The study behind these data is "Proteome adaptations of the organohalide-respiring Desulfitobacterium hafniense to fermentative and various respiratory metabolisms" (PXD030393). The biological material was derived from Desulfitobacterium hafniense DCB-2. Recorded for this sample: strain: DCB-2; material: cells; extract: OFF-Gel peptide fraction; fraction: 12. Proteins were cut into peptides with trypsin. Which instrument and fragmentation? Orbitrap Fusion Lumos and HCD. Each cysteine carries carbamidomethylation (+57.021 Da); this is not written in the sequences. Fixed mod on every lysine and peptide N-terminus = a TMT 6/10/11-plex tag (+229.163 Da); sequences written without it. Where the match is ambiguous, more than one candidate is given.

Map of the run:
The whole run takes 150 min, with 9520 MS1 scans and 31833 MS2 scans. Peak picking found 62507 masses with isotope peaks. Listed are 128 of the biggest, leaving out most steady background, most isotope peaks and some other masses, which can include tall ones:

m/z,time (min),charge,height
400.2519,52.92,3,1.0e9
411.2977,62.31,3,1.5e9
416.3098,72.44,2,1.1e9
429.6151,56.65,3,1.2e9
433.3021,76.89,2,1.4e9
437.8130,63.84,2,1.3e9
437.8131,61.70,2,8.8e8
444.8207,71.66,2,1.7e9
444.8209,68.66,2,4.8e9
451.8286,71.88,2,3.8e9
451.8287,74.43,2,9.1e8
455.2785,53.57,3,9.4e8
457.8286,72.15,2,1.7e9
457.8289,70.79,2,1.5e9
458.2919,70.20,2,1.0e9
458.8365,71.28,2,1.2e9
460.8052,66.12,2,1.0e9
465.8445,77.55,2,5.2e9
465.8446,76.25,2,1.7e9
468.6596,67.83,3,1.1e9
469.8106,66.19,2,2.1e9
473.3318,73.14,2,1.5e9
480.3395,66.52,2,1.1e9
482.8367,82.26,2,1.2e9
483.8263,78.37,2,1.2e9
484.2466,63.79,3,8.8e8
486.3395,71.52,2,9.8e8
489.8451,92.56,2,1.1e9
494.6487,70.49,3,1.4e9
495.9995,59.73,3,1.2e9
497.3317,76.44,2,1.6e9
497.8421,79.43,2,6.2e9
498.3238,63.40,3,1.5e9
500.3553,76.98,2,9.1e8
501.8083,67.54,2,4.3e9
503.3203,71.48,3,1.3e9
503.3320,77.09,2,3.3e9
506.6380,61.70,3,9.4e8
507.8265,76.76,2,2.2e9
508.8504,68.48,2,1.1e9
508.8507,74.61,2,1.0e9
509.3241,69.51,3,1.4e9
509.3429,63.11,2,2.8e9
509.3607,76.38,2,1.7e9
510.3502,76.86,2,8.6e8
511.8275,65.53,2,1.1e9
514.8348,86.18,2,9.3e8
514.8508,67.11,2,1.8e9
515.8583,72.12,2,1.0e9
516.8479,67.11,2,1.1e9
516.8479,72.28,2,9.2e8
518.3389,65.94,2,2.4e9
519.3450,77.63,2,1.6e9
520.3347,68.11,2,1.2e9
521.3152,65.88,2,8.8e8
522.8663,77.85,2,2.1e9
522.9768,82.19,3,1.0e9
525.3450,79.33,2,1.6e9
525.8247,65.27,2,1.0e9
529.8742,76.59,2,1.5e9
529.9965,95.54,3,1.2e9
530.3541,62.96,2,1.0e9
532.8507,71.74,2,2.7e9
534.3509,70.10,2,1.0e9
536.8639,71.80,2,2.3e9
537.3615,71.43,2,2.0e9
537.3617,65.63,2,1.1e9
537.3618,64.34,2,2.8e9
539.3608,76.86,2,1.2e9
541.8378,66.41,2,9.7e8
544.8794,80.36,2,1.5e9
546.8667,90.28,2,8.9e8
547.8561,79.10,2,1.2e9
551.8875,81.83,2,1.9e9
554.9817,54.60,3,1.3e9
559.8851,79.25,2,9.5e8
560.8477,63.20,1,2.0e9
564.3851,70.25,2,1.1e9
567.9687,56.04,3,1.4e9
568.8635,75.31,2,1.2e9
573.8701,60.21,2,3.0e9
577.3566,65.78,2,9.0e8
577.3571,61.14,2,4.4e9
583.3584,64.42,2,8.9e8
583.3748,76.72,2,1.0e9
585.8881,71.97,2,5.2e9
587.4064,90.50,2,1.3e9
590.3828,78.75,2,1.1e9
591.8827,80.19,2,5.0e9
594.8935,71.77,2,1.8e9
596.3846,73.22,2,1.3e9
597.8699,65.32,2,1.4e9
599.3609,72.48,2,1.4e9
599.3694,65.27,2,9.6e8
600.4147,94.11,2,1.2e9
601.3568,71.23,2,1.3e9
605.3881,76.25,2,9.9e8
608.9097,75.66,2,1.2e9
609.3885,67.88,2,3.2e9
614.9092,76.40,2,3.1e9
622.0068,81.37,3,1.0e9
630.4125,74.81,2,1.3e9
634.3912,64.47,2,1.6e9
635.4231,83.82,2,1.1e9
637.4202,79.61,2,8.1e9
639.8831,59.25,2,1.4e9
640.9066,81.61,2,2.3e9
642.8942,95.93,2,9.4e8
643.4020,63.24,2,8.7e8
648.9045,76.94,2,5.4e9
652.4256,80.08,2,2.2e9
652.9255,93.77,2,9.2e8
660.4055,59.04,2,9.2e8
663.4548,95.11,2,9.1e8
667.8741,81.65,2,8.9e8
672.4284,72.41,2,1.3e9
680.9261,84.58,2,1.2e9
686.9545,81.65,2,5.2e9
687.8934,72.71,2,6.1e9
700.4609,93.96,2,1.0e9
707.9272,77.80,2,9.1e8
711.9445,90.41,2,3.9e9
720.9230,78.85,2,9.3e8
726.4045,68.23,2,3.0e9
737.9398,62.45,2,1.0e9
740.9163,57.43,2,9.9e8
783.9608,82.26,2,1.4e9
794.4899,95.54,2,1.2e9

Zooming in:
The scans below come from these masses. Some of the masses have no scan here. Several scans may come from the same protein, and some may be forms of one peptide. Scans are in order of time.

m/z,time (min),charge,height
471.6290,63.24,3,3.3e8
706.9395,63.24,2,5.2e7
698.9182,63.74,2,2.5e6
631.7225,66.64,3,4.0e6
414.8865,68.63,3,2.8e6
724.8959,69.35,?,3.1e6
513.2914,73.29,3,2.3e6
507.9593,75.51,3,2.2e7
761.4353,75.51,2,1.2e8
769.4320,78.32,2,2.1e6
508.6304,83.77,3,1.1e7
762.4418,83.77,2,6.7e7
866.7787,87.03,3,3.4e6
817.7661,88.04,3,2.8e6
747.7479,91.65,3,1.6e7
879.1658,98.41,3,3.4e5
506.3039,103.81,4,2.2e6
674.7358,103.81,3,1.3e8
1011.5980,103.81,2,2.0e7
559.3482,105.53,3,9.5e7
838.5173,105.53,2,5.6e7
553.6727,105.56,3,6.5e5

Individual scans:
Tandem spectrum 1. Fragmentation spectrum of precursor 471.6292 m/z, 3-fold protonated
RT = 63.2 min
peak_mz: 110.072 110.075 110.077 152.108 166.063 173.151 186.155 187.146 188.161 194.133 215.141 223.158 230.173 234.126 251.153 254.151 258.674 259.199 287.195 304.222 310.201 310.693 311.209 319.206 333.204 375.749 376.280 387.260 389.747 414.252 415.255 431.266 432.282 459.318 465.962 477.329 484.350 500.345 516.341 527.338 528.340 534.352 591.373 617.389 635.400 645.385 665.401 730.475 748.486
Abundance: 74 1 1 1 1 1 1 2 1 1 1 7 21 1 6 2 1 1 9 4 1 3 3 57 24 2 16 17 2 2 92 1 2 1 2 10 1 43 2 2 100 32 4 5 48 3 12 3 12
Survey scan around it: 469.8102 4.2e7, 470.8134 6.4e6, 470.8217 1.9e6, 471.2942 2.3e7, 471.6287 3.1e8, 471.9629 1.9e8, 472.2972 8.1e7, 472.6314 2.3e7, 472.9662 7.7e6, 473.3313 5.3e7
Plausible peptides: {"GQLHLTGTK": "confident, 99%"}
Protein: Aldehyde oxidase and xanthine dehydrogenase molybdopterin binding (Dhaf_3146, B8G1B6)
Ion assignments:
- 110.072: Imm-H
- 187.146: internal LT-CO
- 215.141: internal LT
- 223.158: internal LH-CO
- 230.173: intact tag
- 251.153: internal LH
- 258.674: y3-H2O++
- 259.199: a1
- 287.195: b1
- 333.204: b4++
- 376.280: y1
- 387.260: a2
- 389.747: b5++
- 415.255: b2
- 431.266: b6-H2O++
- 459.318: y2-H2O
- 477.329: y2
- 500.345: a3
- 516.341: y3-H2O
- 528.340: b3
- 534.352: y3
- 617.389: y4-H2O
- 635.400: y4
- 665.401: b4
- 730.475: y5-H2O
- 748.486: y5

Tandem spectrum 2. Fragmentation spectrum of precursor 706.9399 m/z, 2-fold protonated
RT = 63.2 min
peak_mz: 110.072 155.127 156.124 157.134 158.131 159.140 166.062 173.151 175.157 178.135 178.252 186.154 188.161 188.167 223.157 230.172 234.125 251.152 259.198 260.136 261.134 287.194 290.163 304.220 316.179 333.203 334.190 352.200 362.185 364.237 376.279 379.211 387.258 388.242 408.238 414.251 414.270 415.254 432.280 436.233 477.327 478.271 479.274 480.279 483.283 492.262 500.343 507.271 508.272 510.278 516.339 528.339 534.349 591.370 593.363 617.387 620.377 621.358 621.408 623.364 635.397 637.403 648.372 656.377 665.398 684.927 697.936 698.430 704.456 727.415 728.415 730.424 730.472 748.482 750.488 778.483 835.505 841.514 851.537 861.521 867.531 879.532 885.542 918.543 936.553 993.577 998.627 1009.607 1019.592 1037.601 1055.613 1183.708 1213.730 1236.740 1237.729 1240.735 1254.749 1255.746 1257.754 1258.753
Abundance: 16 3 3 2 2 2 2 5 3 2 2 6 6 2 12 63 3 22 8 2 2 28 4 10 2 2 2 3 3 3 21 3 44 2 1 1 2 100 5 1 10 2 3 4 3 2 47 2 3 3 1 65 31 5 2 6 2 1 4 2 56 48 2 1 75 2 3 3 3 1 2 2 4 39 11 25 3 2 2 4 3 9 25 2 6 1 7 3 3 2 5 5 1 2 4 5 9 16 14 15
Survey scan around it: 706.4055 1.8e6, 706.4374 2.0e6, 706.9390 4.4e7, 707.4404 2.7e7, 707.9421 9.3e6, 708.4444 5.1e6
The same neutral mass as scan 1, at another charge and at about the same time. Shared peaks include that scan's b3, b4, b4++, y1, y2, y3, y4 and y5.
Plausible peptides: {"GQLHLTGTK": "confident, 99%"}
Protein: Aldehyde oxidase and xanthine dehydrogenase molybdopterin binding (Dhaf_3146, B8G1B6)
Ion assignments:
- 110.072: Imm-H
- 223.157: internal LH-CO
- 230.172: intact tag
- 251.152: internal LH
- 259.198: a1
- 287.194: b1
- 333.203: b4++
- 334.190: internal HLT-H2O
- 352.200: internal HLT
- 364.237: internal LHL
- 376.279: y1
- 379.211: internal QLH
- 387.258: a2
- 415.254: b2
- 477.327: y2
- 500.343: a3
- 516.339: y3-H2O
- 528.339: b3
- 534.349: y3
- 617.387: y4-H2O
- 635.397: y4
- 637.403: a4
- 648.372: b4-NH3
- 665.398: b4
- 697.936: p-H2O++
- 698.430: p-NH3++
- 730.472: y5-H2O
- 748.482: y5
- 750.488: a5
- 778.483: b5
- 851.537: a6
- 861.521: b6-H2O
- 867.531: y6-H2O
- 879.532: b6
- 885.542: y6
- 918.543: b7-H2O
- 936.553: b7
- 998.627: y7
- 1009.607: a8
- 1019.592: b8-H2O
- 1037.601: b8

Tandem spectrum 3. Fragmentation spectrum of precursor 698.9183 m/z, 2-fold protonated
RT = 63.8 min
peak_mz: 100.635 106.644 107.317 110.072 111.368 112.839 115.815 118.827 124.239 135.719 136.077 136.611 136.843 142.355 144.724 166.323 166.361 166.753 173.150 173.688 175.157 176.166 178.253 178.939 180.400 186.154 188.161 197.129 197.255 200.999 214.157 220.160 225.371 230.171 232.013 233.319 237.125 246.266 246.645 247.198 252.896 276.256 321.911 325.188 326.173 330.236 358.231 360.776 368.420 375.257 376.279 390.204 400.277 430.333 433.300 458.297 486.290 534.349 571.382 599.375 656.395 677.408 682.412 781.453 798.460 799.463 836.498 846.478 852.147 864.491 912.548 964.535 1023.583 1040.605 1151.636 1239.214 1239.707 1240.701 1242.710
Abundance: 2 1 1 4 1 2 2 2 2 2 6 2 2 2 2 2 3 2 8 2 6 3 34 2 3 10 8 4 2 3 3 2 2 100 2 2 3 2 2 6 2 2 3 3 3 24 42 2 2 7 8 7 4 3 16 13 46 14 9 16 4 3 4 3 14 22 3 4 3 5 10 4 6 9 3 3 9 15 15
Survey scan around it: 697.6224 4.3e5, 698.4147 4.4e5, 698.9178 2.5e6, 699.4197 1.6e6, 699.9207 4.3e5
Plausible peptides: {"QQITYTGK": "confident, 98%"}
Protein: Aldehyde oxidase and xanthine dehydrogenase molybdopterin binding (Dhaf_3146, B8G1B6)
Ion assignments:
- 136.077: Imm-Y
- 230.171: intact tag
- 330.236: a1
- 358.231: b1
- 376.279: y1
- 433.300: y2
- 458.297: a2
- 486.290: b2
- 534.349: y3
- 571.382: a3
- 599.375: b3
- 682.412: b4-H2O
- 798.460: y5
- 964.535: b6

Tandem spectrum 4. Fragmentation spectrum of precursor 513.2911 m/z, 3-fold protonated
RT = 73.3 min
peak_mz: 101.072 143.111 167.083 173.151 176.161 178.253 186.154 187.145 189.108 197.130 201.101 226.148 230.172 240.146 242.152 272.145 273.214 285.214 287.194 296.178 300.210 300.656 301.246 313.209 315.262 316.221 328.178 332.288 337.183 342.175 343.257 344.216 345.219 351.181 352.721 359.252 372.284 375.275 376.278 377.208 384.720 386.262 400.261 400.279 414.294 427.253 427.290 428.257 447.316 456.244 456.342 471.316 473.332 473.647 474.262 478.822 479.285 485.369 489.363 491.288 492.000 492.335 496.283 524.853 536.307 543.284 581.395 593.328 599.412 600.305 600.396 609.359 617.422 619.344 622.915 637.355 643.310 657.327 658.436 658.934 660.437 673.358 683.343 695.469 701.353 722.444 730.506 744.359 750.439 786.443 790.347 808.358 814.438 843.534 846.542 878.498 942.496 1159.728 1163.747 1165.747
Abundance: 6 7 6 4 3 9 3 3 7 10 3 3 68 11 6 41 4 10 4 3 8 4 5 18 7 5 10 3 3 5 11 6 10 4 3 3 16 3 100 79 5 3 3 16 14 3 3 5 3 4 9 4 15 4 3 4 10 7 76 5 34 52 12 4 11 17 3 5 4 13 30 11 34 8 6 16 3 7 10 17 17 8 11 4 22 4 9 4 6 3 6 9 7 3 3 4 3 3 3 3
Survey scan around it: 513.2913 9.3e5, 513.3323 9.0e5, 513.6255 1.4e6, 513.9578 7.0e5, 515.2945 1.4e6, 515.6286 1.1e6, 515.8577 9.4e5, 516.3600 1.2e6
Plausible peptides: {"M(ox)P(ox)CGTLQLK": "tentative, 60%"}
Protein: Aldehyde oxidase and xanthine dehydrogenase molybdopterin binding (Dhaf_3146, B8G1B6), if the peptide is right
Ion assignments:
- 101.072: Imm-Q
- 230.172: intact tag
- 359.252: y1-NH3
- 376.278: y1
- 377.208: b1
- 489.363: y2
- 599.412: y3-H2O
- 600.396: y3-NH3
- 617.422: y3
- 643.310: b4-CH4SO
- 730.506: y4
- 744.359: b5-CH4SO
- 790.347: b5-H2O
- 808.358: b5

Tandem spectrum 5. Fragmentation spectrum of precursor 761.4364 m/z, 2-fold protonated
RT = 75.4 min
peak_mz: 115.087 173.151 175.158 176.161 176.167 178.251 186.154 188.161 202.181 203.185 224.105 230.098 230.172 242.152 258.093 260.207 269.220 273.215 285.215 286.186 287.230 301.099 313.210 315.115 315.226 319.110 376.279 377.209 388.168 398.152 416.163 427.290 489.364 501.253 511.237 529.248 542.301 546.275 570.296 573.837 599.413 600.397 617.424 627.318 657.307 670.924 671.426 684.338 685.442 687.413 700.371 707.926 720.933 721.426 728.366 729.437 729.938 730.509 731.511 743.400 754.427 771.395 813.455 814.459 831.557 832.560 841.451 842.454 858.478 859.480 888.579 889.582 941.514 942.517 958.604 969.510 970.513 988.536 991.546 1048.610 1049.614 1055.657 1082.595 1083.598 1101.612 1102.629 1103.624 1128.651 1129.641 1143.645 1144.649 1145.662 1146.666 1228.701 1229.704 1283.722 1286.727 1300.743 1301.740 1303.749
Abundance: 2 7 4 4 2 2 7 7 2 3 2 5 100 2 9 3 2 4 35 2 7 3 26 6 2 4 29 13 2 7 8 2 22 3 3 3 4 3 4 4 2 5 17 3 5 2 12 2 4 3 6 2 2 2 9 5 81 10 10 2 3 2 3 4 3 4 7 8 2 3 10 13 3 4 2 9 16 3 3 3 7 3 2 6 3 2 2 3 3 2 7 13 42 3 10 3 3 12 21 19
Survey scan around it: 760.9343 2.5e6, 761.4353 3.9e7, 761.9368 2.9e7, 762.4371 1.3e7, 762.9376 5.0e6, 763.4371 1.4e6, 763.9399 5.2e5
Plausible peptides: {"M(ox)PCGTLQLK": "confident, 99%"}
Protein: Aldehyde oxidase and xanthine dehydrogenase molybdopterin binding (Dhaf_3146, B8G1B6)
Ion assignments:
- 230.172: intact tag
- 376.279: y1
- 377.209: b1
- 489.364: y2
- 570.296: b3-CH4SO
- 599.413: y3-H2O
- 600.397: y3-NH3
- 617.424: y3
- 627.318: b4-CH4SO
- 728.366: b5-CH4SO
- 729.437: p-CH4SO++
- 730.509: y4
- 831.557: y5
- 841.451: b6-CH4SO
- 888.579: y6
- 969.510: b7-CH4SO
- 1048.610: y7
- 1082.595: b8-CH4SO
- 1145.662: y8

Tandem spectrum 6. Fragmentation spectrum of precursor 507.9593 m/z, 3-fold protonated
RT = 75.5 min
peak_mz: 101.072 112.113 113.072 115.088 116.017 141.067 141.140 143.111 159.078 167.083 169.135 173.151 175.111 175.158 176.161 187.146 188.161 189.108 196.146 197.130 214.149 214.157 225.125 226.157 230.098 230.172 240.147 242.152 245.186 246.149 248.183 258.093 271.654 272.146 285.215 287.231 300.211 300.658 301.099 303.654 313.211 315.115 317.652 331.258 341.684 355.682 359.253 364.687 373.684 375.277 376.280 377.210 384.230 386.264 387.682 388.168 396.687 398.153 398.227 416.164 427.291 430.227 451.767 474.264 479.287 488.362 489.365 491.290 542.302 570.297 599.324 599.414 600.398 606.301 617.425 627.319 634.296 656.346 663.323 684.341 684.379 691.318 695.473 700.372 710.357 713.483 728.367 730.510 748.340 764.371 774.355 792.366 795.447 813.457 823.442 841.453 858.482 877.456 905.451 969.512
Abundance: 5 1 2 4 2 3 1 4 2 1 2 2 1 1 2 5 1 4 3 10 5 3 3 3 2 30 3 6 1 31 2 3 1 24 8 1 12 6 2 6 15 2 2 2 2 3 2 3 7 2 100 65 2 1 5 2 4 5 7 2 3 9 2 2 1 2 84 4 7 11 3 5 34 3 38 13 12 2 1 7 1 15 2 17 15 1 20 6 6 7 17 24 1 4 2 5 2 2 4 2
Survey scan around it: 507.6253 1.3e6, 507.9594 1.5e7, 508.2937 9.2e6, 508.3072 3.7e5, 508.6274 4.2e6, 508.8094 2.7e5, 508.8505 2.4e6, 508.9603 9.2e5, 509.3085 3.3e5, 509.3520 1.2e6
The same neutral mass as scan 5, at another charge and at about the same time. The peaks in common include scan 5's b1, y1, y2, y3 and y4.
Plausible peptides: {"M(ox)PCGTLQLK": "confident, 99%"}
Protein: Aldehyde oxidase and xanthine dehydrogenase molybdopterin binding (Dhaf_3146, B8G1B6)
Ion assignments:
- 101.072: Imm-Q
- 141.067: internal GT-H2O
- 159.078: internal GT
- 214.157: internal LQ-CO
- 230.098: internal PC-CO
- 230.172: intact tag
- 242.152: internal LQ
- 245.186: y2++
- 258.093: internal PC
- 315.115: internal PCG
- 359.253: y1-NH3
- 376.280: y1
- 377.210: b1
- 416.164: internal PCGT
- 474.264: b2
- 489.365: y2
- 570.297: b3-CH4SO
- 599.414: y3-H2O
- 600.398: y3-NH3
- 606.301: a3
- 617.425: y3
- 627.319: b4-CH4SO
- 634.296: b3
- 663.323: a4
- 691.318: b4
- 713.483: y4-NH3
- 728.367: b5-CH4SO
- 730.510: y4
- 764.371: a5
- 774.355: b5-H2O
- 792.366: b5
- 841.453: b6-CH4SO
- 877.456: a6
- 905.451: b6
- 969.512: b7-CH4SO

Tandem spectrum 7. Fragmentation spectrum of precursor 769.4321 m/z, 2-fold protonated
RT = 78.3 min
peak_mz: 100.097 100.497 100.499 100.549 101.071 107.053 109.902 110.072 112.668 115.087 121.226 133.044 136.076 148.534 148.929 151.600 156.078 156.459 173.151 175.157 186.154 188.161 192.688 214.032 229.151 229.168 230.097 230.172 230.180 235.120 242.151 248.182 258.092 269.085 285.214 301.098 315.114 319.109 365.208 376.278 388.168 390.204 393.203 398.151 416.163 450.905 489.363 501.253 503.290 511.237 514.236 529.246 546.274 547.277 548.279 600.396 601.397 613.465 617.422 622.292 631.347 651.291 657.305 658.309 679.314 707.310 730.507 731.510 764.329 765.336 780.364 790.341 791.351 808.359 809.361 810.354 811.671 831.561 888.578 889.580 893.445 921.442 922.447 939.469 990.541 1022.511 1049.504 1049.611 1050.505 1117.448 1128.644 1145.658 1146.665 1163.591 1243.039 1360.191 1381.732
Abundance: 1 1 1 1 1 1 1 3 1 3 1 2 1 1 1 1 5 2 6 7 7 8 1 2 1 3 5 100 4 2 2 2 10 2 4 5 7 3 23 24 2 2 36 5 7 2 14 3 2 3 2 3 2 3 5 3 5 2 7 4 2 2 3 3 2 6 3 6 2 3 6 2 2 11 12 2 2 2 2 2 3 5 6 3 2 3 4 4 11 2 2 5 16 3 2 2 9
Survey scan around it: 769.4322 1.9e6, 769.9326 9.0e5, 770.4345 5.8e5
Compared with scan 5, this peptide measures about 15.99 Da heavier. Shared peaks include scan 5's y1, y2, y3, y4, y5, y6 and y8. Shifted by that mass: that scan's b1 to 393.203.
Plausible peptides: {"M(diox)PCGTLQLK": "fairly confident, 90%"}
Protein: Aldehyde oxidase and xanthine dehydrogenase molybdopterin binding (Dhaf_3146, B8G1B6)
Ion assignments:
- 101.071: Imm-Q
- 133.044: Imm-C(cam)
- 230.172: intact tag
- 301.098: internal CGT-H2O
- 315.114: internal PCG
- 319.109: internal CGT
- 365.208: a1
- 376.278: y1
- 393.203: b1
- 416.163: internal PCGT
- 489.363: y2
- 529.246: internal PCGTL
- 600.396: y3-NH3
- 617.422: y3
- 622.292: a3
- 657.305: internal PCGTLQ
- 679.314: a4
- 707.310: b4
- 730.507: y4
- 780.364: a5
- 790.341: b5-H2O
- 808.359: b5
- 831.561: y5
- 888.578: y6
- 893.445: a6
- 921.442: b6
- 922.447: b6 iso1
- 1049.504: b7
- 1128.644: y8-NH3
- 1145.658: y8

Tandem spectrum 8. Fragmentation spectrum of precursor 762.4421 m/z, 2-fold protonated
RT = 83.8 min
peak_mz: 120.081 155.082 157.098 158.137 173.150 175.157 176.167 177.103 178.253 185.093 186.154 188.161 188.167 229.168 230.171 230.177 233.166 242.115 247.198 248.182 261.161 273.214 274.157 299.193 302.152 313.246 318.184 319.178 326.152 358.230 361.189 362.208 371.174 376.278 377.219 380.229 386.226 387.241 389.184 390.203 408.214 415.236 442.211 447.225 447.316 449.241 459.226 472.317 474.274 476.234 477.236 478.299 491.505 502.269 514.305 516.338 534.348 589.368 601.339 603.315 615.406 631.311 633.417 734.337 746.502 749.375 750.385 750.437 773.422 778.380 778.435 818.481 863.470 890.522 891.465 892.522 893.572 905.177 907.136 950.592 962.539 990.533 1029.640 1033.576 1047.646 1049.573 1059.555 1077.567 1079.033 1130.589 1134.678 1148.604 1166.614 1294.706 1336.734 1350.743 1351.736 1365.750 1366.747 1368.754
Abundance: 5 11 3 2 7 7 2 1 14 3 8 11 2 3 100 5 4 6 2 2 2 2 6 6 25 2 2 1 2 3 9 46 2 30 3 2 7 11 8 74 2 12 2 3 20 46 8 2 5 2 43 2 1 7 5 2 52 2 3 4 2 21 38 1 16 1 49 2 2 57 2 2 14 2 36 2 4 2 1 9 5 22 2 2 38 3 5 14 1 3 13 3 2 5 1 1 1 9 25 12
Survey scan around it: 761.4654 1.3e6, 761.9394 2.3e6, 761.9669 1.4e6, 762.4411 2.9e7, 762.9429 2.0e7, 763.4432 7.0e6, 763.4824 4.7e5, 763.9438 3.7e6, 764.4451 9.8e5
Plausible peptides: {"CSPGFIVSAK": "confident, 99%"}
Protein: Aldehyde oxidase and xanthine dehydrogenase molybdopterin binding (Dhaf_3146, B8G1B6)
Ion assignments:
- 120.081: Imm-F
- 155.082: internal PG
- 157.098: internal SP-CO
- 185.093: internal SP
- 230.171: intact tag
- 233.166: internal FI-CO
- 242.115: internal SPG
- 261.161: internal FI
- 302.152: internal PGF
- 318.184: internal GFI
- 362.208: a1
- 376.278: y1
- 389.184: internal SPGF
- 390.203: b1
- 415.236: internal PGFI
- 447.316: y2
- 449.241: a2
- 459.226: b2-H2O
- 477.236: b2
- 514.305: internal PGFIV
- 516.338: y3-H2O
- 534.348: y3
- 601.339: internal PGFIVS
- 603.315: a4
- 615.406: y4-H2O
- 631.311: b4
- 633.417: y4
- 746.502: y5
- 750.385: a5
- 778.380: b5
- 863.470: a6
- 891.465: b6
- 893.572: y6
- 950.592: y7
- 962.539: a7
- 990.533: b7
- 1029.640: y8-H2O
- 1047.646: y8
- 1049.573: a8
- 1059.555: b8-H2O
- 1077.567: b8
- 1130.589: b9-H2O
- 1134.678: y9
- 1148.604: b9

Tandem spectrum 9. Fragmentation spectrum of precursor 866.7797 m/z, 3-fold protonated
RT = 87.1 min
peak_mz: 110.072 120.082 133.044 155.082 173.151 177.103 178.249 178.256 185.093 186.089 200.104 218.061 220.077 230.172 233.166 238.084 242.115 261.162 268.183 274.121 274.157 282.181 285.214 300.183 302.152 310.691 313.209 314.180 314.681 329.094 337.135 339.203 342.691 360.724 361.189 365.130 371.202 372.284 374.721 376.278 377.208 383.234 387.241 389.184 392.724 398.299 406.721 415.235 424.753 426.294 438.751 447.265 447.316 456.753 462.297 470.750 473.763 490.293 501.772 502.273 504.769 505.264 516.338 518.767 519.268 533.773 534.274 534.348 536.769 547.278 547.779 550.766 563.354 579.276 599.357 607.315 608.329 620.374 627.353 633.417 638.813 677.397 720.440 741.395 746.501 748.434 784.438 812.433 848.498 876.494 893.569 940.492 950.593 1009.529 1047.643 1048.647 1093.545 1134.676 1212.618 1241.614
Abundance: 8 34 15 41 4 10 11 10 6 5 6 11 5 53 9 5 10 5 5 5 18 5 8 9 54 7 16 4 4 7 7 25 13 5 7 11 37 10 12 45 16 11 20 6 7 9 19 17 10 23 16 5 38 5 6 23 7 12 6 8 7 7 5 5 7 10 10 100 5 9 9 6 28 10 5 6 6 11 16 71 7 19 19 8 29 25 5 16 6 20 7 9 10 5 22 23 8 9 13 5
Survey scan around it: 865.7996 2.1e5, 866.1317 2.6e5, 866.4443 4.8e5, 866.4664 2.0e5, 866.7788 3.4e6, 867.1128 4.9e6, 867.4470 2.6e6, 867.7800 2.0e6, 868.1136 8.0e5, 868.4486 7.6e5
Against scan 8, the neutral mass is about 1074.45 Da heavier. The peaks in common include scan 8's y2, y3, y4, y5, y6, y7, y8 and y9.
Plausible peptides: {"M(ox)IHGGAQCGFCSPGFIVSAK": "confident, 99%"}
Protein: Aldehyde oxidase and xanthine dehydrogenase molybdopterin binding (Dhaf_3146, B8G1B6)
Ion assignments:
- 110.072: Imm-H
- 120.082: Imm-F
- 133.044: Imm-C(cam)
- 155.082: internal PG
- 185.093: internal SP
- 186.089: internal GGA
- 200.104: internal AQ
- 218.061: internal CG
- 230.172: intact tag
- 233.166: internal FI-CO
- 242.115: internal SPG
- 261.162: internal FI
- 302.152: internal PGF
- 314.180: b3++
- 342.691: b4++
- 365.130: internal CGF
- 371.202: b5++
- 376.278: y1
- 377.208: b1
- 389.184: internal SPGF
- 406.721: b6++
- 415.235: internal PGFI
- 426.294: b2-CH4SO
- 447.265: internal FIVS
- 447.316: y2
- 462.297: a2
- 470.750: b7++
- 490.293: b2
- 516.338: y3-H2O
- 534.348: y3
- 550.766: b8++
- 563.354: b3-CH4SO
- 579.276: b9++
- 599.357: a3
- 620.374: b4-CH4SO
- 627.353: b3
- 633.417: y4
- 677.397: b5-CH4SO
- 741.395: b5
- 746.501: y5
- 748.434: b6-CH4SO
- 784.438: a6
- 812.433: b6
- 876.494: b7-CH4SO
- 893.569: y6
- 940.492: b7
- 950.593: y7
- 1047.643: y8
- 1048.647: y8 iso1
- 1093.545: b9-CH4SO
- 1134.676: y9

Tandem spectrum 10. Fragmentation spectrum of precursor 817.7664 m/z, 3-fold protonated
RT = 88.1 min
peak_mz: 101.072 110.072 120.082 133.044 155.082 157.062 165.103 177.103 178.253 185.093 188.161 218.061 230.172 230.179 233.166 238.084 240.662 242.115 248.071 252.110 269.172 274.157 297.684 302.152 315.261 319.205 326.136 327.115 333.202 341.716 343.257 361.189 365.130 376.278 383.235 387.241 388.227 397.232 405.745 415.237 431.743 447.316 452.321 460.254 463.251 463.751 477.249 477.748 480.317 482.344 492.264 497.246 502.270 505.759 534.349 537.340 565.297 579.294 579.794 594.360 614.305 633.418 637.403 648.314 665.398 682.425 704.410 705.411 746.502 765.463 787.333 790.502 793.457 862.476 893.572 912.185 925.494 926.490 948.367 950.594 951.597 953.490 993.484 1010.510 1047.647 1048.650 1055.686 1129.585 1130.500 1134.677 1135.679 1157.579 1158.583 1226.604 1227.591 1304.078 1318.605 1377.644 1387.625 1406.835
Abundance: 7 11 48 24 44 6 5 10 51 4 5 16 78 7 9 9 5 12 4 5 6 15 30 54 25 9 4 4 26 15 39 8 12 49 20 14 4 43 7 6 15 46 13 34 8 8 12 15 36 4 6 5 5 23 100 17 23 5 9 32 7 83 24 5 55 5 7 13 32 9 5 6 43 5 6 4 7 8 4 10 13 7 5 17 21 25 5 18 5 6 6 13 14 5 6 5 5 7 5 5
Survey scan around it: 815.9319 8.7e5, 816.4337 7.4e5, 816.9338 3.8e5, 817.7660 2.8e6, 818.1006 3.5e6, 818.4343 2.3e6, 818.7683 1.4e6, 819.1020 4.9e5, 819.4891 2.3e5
Against scan 8, the neutral mass is about 927.41 Da heavier. Recurring here: scan 8's y2, y3, y4, y5, y6, y7, y8 and y9.
Plausible peptides: {"IHGGAQCGFCSPGFIVSAK": "confident, 99%"}
Protein: Aldehyde oxidase and xanthine dehydrogenase molybdopterin binding (Dhaf_3146, B8G1B6)
Ion assignments:
- 101.072: Imm-Q
- 110.072: Imm-H
- 120.082: Imm-F
- 133.044: Imm-C(cam)
- 155.082: internal PG
- 185.093: internal SP
- 218.061: internal CG
- 230.172: intact tag
- 240.662: b2++
- 242.115: internal SPG
- 248.071: internal CS
- 252.110: internal HGG
- 269.172: b3++
- 297.684: b4++
- 302.152: internal PGF
- 315.261: a1
- 333.202: b5++
- 343.257: b1
- 365.130: internal CGF
- 376.278: y1
- 388.227: b6-H2O++
- 397.232: b6++
- 415.237: internal PGFI
- 447.316: y2
- 452.321: a2
- 477.249: b7++
- 480.317: b2
- 497.246: b8-NH3++
- 505.759: b8++
- 534.349: y3
- 537.340: b3
- 579.294: b9++
- 594.360: b4
- 633.418: y4
- 637.403: a5
- 665.398: b5
- 746.502: y5
- 765.463: a6
- 793.457: b6
- 893.572: y6
- 925.494: a7
- 926.490: a7 iso1
- 950.594: y7
- 953.490: b7
- 993.484: b8-NH3
- 1010.510: b8
- 1047.647: y8
- 1048.650: y8 iso1
- 1129.585: a9
- 1134.677: y9
- 1135.679: y9 iso1
- 1157.579: b9
- 1158.583: b9 iso1
- 1387.625: b11-NH3

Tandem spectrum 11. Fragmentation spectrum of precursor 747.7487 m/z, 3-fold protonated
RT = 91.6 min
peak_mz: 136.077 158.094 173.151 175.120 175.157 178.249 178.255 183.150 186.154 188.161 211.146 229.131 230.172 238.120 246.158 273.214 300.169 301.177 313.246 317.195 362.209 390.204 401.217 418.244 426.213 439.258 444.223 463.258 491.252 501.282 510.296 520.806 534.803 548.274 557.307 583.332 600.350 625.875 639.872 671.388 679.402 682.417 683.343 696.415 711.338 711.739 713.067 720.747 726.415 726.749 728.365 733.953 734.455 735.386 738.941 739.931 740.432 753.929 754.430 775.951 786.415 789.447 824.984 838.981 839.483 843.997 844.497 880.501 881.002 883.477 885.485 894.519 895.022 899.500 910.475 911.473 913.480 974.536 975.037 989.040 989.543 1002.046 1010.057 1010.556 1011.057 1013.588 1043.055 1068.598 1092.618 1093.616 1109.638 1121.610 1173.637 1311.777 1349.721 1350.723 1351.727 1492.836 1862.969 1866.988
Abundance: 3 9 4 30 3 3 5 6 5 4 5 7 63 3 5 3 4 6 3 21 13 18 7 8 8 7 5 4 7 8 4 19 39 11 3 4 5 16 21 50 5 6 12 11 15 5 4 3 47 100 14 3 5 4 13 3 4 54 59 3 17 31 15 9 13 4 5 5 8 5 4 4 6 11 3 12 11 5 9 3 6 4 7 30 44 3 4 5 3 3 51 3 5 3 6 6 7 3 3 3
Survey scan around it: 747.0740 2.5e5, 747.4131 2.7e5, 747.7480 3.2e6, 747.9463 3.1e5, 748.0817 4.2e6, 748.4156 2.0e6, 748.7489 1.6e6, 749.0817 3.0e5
Plausible peptides: {"CTGYKPLIDAVM(ox)TAAR": "confident, 99%"}
Protein: Aldehyde oxidase and xanthine dehydrogenase molybdopterin binding (Dhaf_3146, B8G1B6)
Ion assignments:
- 136.077: Imm-Y
- 158.094: y1-NH3
- 175.120: y1
- 229.131: y2-NH3
- 230.172: intact tag
- 246.158: y2
- 300.169: y3-NH3
- 317.195: y3
- 362.209: a1
- 390.204: b1
- 401.217: y4-NH3
- 418.244: y4
- 439.258: internal PLID
- 463.258: a2
- 491.252: b2
- 501.282: y5-CH4SO
- 510.296: internal PLIDA
- 534.803: b5++
- 548.274: b3
- 583.332: b6++
- 600.350: y6-CH4SO
- 639.872: b7++
- 671.388: y7-CH4SO
- 679.402: internal TGYK
- 683.343: a4
- 696.415: b8++
- 711.338: b4
- 726.415: p-CH4SO+++
- 726.749: p-CH4SO+++ iso1
- 735.386: y7
- 753.929: b9++
- 754.430: b9++ iso1
- 786.415: y8-CH4SO
- 789.447: b10++
- 838.981: b11++
- 839.483: b11++ iso1
- 899.500: y9-CH4SO
- 989.543: b14-H2O++
- 1068.598: b5
- 1109.638: y11-CH4SO
- 1173.637: y11

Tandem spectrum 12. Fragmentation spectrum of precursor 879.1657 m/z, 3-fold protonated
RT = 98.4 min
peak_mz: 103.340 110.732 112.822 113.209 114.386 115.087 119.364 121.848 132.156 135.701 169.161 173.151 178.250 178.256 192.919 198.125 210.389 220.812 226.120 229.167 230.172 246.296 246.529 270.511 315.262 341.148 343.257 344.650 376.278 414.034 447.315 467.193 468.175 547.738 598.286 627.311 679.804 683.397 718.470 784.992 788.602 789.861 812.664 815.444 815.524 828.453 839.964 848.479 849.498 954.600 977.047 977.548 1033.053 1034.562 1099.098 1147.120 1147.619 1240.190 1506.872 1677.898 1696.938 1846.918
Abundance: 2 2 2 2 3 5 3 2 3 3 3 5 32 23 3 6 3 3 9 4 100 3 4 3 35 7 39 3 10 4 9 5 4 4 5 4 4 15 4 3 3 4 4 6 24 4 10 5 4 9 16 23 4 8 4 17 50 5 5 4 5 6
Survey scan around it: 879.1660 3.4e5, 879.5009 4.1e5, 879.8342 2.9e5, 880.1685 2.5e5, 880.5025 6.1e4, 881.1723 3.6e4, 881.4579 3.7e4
Plausible peptides: {"LPQDGSIW(kyn)GSNYIRPSALAK": "doubtful, 35%"}
Protein: Aldehyde oxidase and xanthine dehydrogenase molybdopterin binding (Dhaf_3146, B8G1B6), if the peptide is right
Ion assignments:
- 230.172: intact tag
- 315.262: a1
- 341.148: internal PQD
- 343.257: b1
- 376.278: y1
- 447.315: y2
- 598.286: internal PQDGSI
- 683.397: b4
- 718.470: y5
- 815.524: y6
- 839.964: y13-NH3++
- 848.479: y13++
- 954.600: y7-NH3
- 977.047: y16++
- 977.548: y16++ iso1
- 1034.562: y17++
- 1147.120: y19++

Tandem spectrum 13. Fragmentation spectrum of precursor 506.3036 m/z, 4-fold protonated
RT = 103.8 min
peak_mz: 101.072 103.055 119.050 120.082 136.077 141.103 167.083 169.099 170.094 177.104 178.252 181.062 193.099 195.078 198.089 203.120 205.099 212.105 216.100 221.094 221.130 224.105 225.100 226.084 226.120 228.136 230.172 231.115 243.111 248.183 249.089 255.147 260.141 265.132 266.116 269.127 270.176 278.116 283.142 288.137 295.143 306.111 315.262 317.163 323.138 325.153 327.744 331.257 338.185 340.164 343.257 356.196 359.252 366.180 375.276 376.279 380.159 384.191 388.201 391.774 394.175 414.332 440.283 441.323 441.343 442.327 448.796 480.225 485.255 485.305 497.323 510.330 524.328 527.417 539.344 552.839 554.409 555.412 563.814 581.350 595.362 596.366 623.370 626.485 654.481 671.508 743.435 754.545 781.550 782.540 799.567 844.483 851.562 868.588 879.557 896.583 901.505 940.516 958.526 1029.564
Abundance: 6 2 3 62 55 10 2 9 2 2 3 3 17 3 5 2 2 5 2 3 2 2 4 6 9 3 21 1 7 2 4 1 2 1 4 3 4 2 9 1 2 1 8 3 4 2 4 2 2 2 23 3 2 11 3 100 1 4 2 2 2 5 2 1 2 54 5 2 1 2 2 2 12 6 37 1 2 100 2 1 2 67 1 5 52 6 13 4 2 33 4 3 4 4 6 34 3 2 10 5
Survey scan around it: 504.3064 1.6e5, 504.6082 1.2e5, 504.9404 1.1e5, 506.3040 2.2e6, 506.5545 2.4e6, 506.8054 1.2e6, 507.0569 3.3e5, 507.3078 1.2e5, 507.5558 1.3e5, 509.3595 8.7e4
Plausible peptides: {"LVLVQNPAGGTFGYK": "confident, 99%"}
Protein: Aldehyde oxidase and xanthine dehydrogenase molybdopterin binding (Dhaf_3146, B8G1B6)
Ion assignments:
- 101.072: Imm-Q
- 120.082: Imm-F
- 136.077: Imm-Y
- 141.103: internal PA-CO
- 169.099: internal PA
- 177.104: internal FG-CO
- 193.099: internal GY-CO
- 198.089: internal GGT-H2O
- 205.099: internal FG
- 212.105: internal NP
- 216.100: internal GGT
- 221.094: internal GY
- 226.120: internal PAG
- 228.136: internal VQ
- 230.172: intact tag
- 243.111: internal QN
- 270.176: y2++
- 283.142: internal NPA
- 315.262: a1
- 340.164: internal QNP
- 343.257: b1
- 359.252: y1-NH3
- 376.279: y1
- 384.191: internal PAGGT
- 414.332: a2
- 442.327: b2
- 527.417: a3
- 539.344: y2
- 555.412: b3
- 563.814: y9++
- 596.366: y3
- 626.485: a4
- 654.481: b4
- 743.435: y4
- 754.545: a5
- 782.540: b5
- 844.483: y5
- 868.588: a6
- 879.557: b6-NH3
- 896.583: b6
- 901.505: y6
- 940.516: y7-H2O
- 958.526: y7
- 1029.564: y8

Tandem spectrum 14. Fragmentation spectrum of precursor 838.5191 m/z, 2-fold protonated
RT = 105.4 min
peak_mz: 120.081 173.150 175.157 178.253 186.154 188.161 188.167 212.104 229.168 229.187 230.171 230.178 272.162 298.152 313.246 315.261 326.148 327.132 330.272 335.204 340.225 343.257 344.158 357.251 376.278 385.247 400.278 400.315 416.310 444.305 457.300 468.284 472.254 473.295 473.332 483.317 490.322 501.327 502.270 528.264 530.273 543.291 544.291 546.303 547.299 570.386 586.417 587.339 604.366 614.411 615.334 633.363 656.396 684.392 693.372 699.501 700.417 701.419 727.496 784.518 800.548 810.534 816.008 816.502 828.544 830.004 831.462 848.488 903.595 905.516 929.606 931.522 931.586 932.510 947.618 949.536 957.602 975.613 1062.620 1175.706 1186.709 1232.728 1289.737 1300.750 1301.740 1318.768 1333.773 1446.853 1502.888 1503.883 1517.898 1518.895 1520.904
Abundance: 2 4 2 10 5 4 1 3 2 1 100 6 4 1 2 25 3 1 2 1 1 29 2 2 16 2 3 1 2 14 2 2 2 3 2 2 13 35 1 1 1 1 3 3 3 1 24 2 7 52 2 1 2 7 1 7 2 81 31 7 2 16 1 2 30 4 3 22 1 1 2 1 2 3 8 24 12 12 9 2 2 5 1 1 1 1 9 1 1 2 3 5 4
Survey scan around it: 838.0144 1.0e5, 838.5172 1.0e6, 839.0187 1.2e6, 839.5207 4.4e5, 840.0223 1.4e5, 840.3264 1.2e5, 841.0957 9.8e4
Plausible peptides: {"ITGLITFPNNK": "confident, 99%"}
Protein: Aldehyde oxidase and xanthine dehydrogenase molybdopterin binding (Dhaf_3146, B8G1B6)
Ion assignments:
- 120.081: Imm-F
- 212.104: internal PN
- 230.171: intact tag
- 272.162: internal TGL
- 315.261: a1
- 326.148: internal PNN
- 343.257: b1
- 376.278: y1
- 385.247: internal TGLI
- 416.310: a2
- 444.305: b2
- 473.295: y2-NH3
- 473.332: a3
- 483.317: b3-H2O
- 490.322: y2
- 501.327: b3
- 586.417: a4
- 587.339: y3-NH3
- 604.366: y3
- 614.411: b4
- 684.392: y4-NH3
- 699.501: a5
- 701.419: y4
- 727.496: b5
- 800.548: a6
- 810.534: b6-H2O
- 828.544: b6
- 830.004: p-NH3++
- 831.462: y5-NH3
- 848.488: y5
- 931.522: y6-H2O
- 932.510: y6-NH3
- 947.618: a7
- 949.536: y6
- 957.602: b7-H2O
- 975.613: b7
- 1062.620: y7
- 1175.706: y8
- 1186.709: b9
- 1232.728: y9
- 1300.750: b10
- 1333.773: y10

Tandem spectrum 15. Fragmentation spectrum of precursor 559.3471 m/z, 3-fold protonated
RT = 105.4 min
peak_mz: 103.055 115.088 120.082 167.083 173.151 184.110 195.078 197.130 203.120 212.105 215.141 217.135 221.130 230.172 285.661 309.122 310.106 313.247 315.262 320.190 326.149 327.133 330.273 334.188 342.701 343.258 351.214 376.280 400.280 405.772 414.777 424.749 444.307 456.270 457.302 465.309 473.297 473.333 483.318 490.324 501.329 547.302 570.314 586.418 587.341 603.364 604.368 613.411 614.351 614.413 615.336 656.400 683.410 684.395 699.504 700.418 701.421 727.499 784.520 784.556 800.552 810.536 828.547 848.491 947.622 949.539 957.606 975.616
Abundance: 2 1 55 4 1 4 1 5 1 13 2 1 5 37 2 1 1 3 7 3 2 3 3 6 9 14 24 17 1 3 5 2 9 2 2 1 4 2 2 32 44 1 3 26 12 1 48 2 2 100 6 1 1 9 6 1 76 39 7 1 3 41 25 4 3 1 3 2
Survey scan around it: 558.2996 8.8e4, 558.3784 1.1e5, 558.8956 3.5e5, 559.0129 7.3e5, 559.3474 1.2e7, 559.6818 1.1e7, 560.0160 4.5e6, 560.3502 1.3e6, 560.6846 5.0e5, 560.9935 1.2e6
Same neutral mass as scan 14, at another charge and at about the same time. Shared peaks include scan 14's b6, b7, y1, y2, y3, y4, y5 and y6.
Plausible peptides: {"ITGLITFPNNK": "confident, 99%"}
Protein: Aldehyde oxidase and xanthine dehydrogenase molybdopterin binding (Dhaf_3146, B8G1B6)
Ion assignments:
- 120.082: Imm-F
- 184.110: internal PN-CO
- 197.130: internal IT-H2O
- 212.105: internal PN
- 215.141: internal IT
- 230.172: intact tag
- 315.262: a1
- 326.149: internal PNN
- 342.701: y4-NH3++
- 343.258: b1
- 351.214: y4++
- 376.280: y1
- 424.749: y5++
- 444.307: b2
- 473.297: y2-NH3
- 473.333: a3
- 483.318: b3-H2O
- 490.324: y2
- 501.329: b3
- 586.418: a4
- 587.341: y3-NH3
- 604.368: y3
- 614.413: b4
- 683.410: y4-H2O
- 684.395: y4-NH3
- 699.504: a5
- 701.421: y4
- 727.499: b5
- 800.552: a6
- 810.536: b6-H2O
- 828.547: b6
- 848.491: y5
- 947.622: a7
- 949.539: y6
- 957.606: b7-H2O
- 975.616: b7

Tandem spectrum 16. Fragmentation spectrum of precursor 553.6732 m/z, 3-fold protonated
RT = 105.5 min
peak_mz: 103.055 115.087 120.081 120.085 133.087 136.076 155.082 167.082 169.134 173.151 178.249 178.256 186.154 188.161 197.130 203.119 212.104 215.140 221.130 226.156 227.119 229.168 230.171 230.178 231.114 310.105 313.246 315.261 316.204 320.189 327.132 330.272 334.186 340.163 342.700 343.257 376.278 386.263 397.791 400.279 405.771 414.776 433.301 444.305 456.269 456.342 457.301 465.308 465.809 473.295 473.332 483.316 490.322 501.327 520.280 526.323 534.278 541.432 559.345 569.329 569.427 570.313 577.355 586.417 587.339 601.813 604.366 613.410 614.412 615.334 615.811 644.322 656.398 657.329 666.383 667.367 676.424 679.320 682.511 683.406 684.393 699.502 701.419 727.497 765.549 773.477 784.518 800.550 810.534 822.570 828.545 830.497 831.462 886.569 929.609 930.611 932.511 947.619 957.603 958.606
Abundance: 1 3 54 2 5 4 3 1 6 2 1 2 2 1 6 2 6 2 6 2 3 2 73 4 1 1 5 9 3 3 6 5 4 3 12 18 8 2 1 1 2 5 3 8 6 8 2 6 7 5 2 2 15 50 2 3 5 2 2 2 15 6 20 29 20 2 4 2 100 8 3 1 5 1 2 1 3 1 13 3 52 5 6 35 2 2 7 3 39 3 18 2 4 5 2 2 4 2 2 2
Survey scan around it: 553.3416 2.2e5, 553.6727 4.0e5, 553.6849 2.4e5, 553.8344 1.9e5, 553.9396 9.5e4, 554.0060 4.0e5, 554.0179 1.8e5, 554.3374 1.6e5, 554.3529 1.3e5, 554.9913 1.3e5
Plausible peptides: unknown

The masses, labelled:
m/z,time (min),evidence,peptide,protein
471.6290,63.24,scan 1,GQLHLTGTK,Aldehyde oxidase and xanthine dehydrogenase molybdopterin binding (B8G1B6)
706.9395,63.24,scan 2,GQLHLTGTK,Aldehyde oxidase and xanthine dehydrogenase molybdopterin binding (B8G1B6)
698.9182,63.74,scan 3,QQITYTGK,Aldehyde oxidase and xanthine dehydrogenase molybdopterin binding (B8G1B6)
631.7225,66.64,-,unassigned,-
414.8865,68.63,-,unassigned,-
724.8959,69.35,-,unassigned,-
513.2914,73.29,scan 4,M(ox)P(ox)CGTLQLK (uncertain),"Aldehyde oxidase and xanthine dehydrogenase molybdopterin binding (B8G1B6), if the peptide is right"
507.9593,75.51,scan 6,M(ox)PCGTLQLK,Aldehyde oxidase and xanthine dehydrogenase molybdopterin binding (B8G1B6)
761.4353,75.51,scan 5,M(ox)PCGTLQLK,Aldehyde oxidase and xanthine dehydrogenase molybdopterin binding (B8G1B6)
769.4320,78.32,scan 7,M(diox)PCGTLQLK,Aldehyde oxidase and xanthine dehydrogenase molybdopterin binding (B8G1B6)
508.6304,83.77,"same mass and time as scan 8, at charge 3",CSPGFIVSAK,Aldehyde oxidase and xanthine dehydrogenase molybdopterin binding (B8G1B6)
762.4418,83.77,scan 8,CSPGFIVSAK,Aldehyde oxidase and xanthine dehydrogenase molybdopterin binding (B8G1B6)
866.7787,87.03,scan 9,M(ox)IHGGAQCGFCSPGFIVSAK,Aldehyde oxidase and xanthine dehydrogenase molybdopterin binding (B8G1B6)
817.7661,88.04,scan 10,IHGGAQCGFCSPGFIVSAK,Aldehyde oxidase and xanthine dehydrogenase molybdopterin binding (B8G1B6)
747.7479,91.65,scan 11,CTGYKPLIDAVM(ox)TAAR,Aldehyde oxidase and xanthine dehydrogenase molybdopterin binding (B8G1B6)
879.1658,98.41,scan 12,LPQDGSIW(kyn)GSNYIRPSALAK (only a guess),"Aldehyde oxidase and xanthine dehydrogenase molybdopterin binding (B8G1B6), if the peptide is right"
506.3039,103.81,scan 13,LVLVQNPAGGTFGYK,Aldehyde oxidase and xanthine dehydrogenase molybdopterin binding (B8G1B6)
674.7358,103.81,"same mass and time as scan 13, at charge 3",LVLVQNPAGGTFGYK,Aldehyde oxidase and xanthine dehydrogenase molybdopterin binding (B8G1B6)
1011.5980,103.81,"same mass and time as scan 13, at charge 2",LVLVQNPAGGTFGYK,Aldehyde oxidase and xanthine dehydrogenase molybdopterin binding (B8G1B6)
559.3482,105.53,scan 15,ITGLITFPNNK,Aldehyde oxidase and xanthine dehydrogenase molybdopterin binding (B8G1B6)
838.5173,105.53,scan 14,ITGLITFPNNK,Aldehyde oxidase and xanthine dehydrogenase molybdopterin binding (B8G1B6)
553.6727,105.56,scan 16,unassigned,-

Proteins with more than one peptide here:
- Scans 1, 2, 3, 5, 6, 7, 8, 9, 10, 11, 13, 14 and 15: 9 peptides of Aldehyde oxidase and xanthine dehydrogenase molybdopterin binding (Dhaf_3146, B8G1B6). These scans cover residues 29-37, 93-112, 139-154, 203-211, 251-261, 411-425 and 453-460 of its 910 residues. Scans 4 and 12 may belong here too.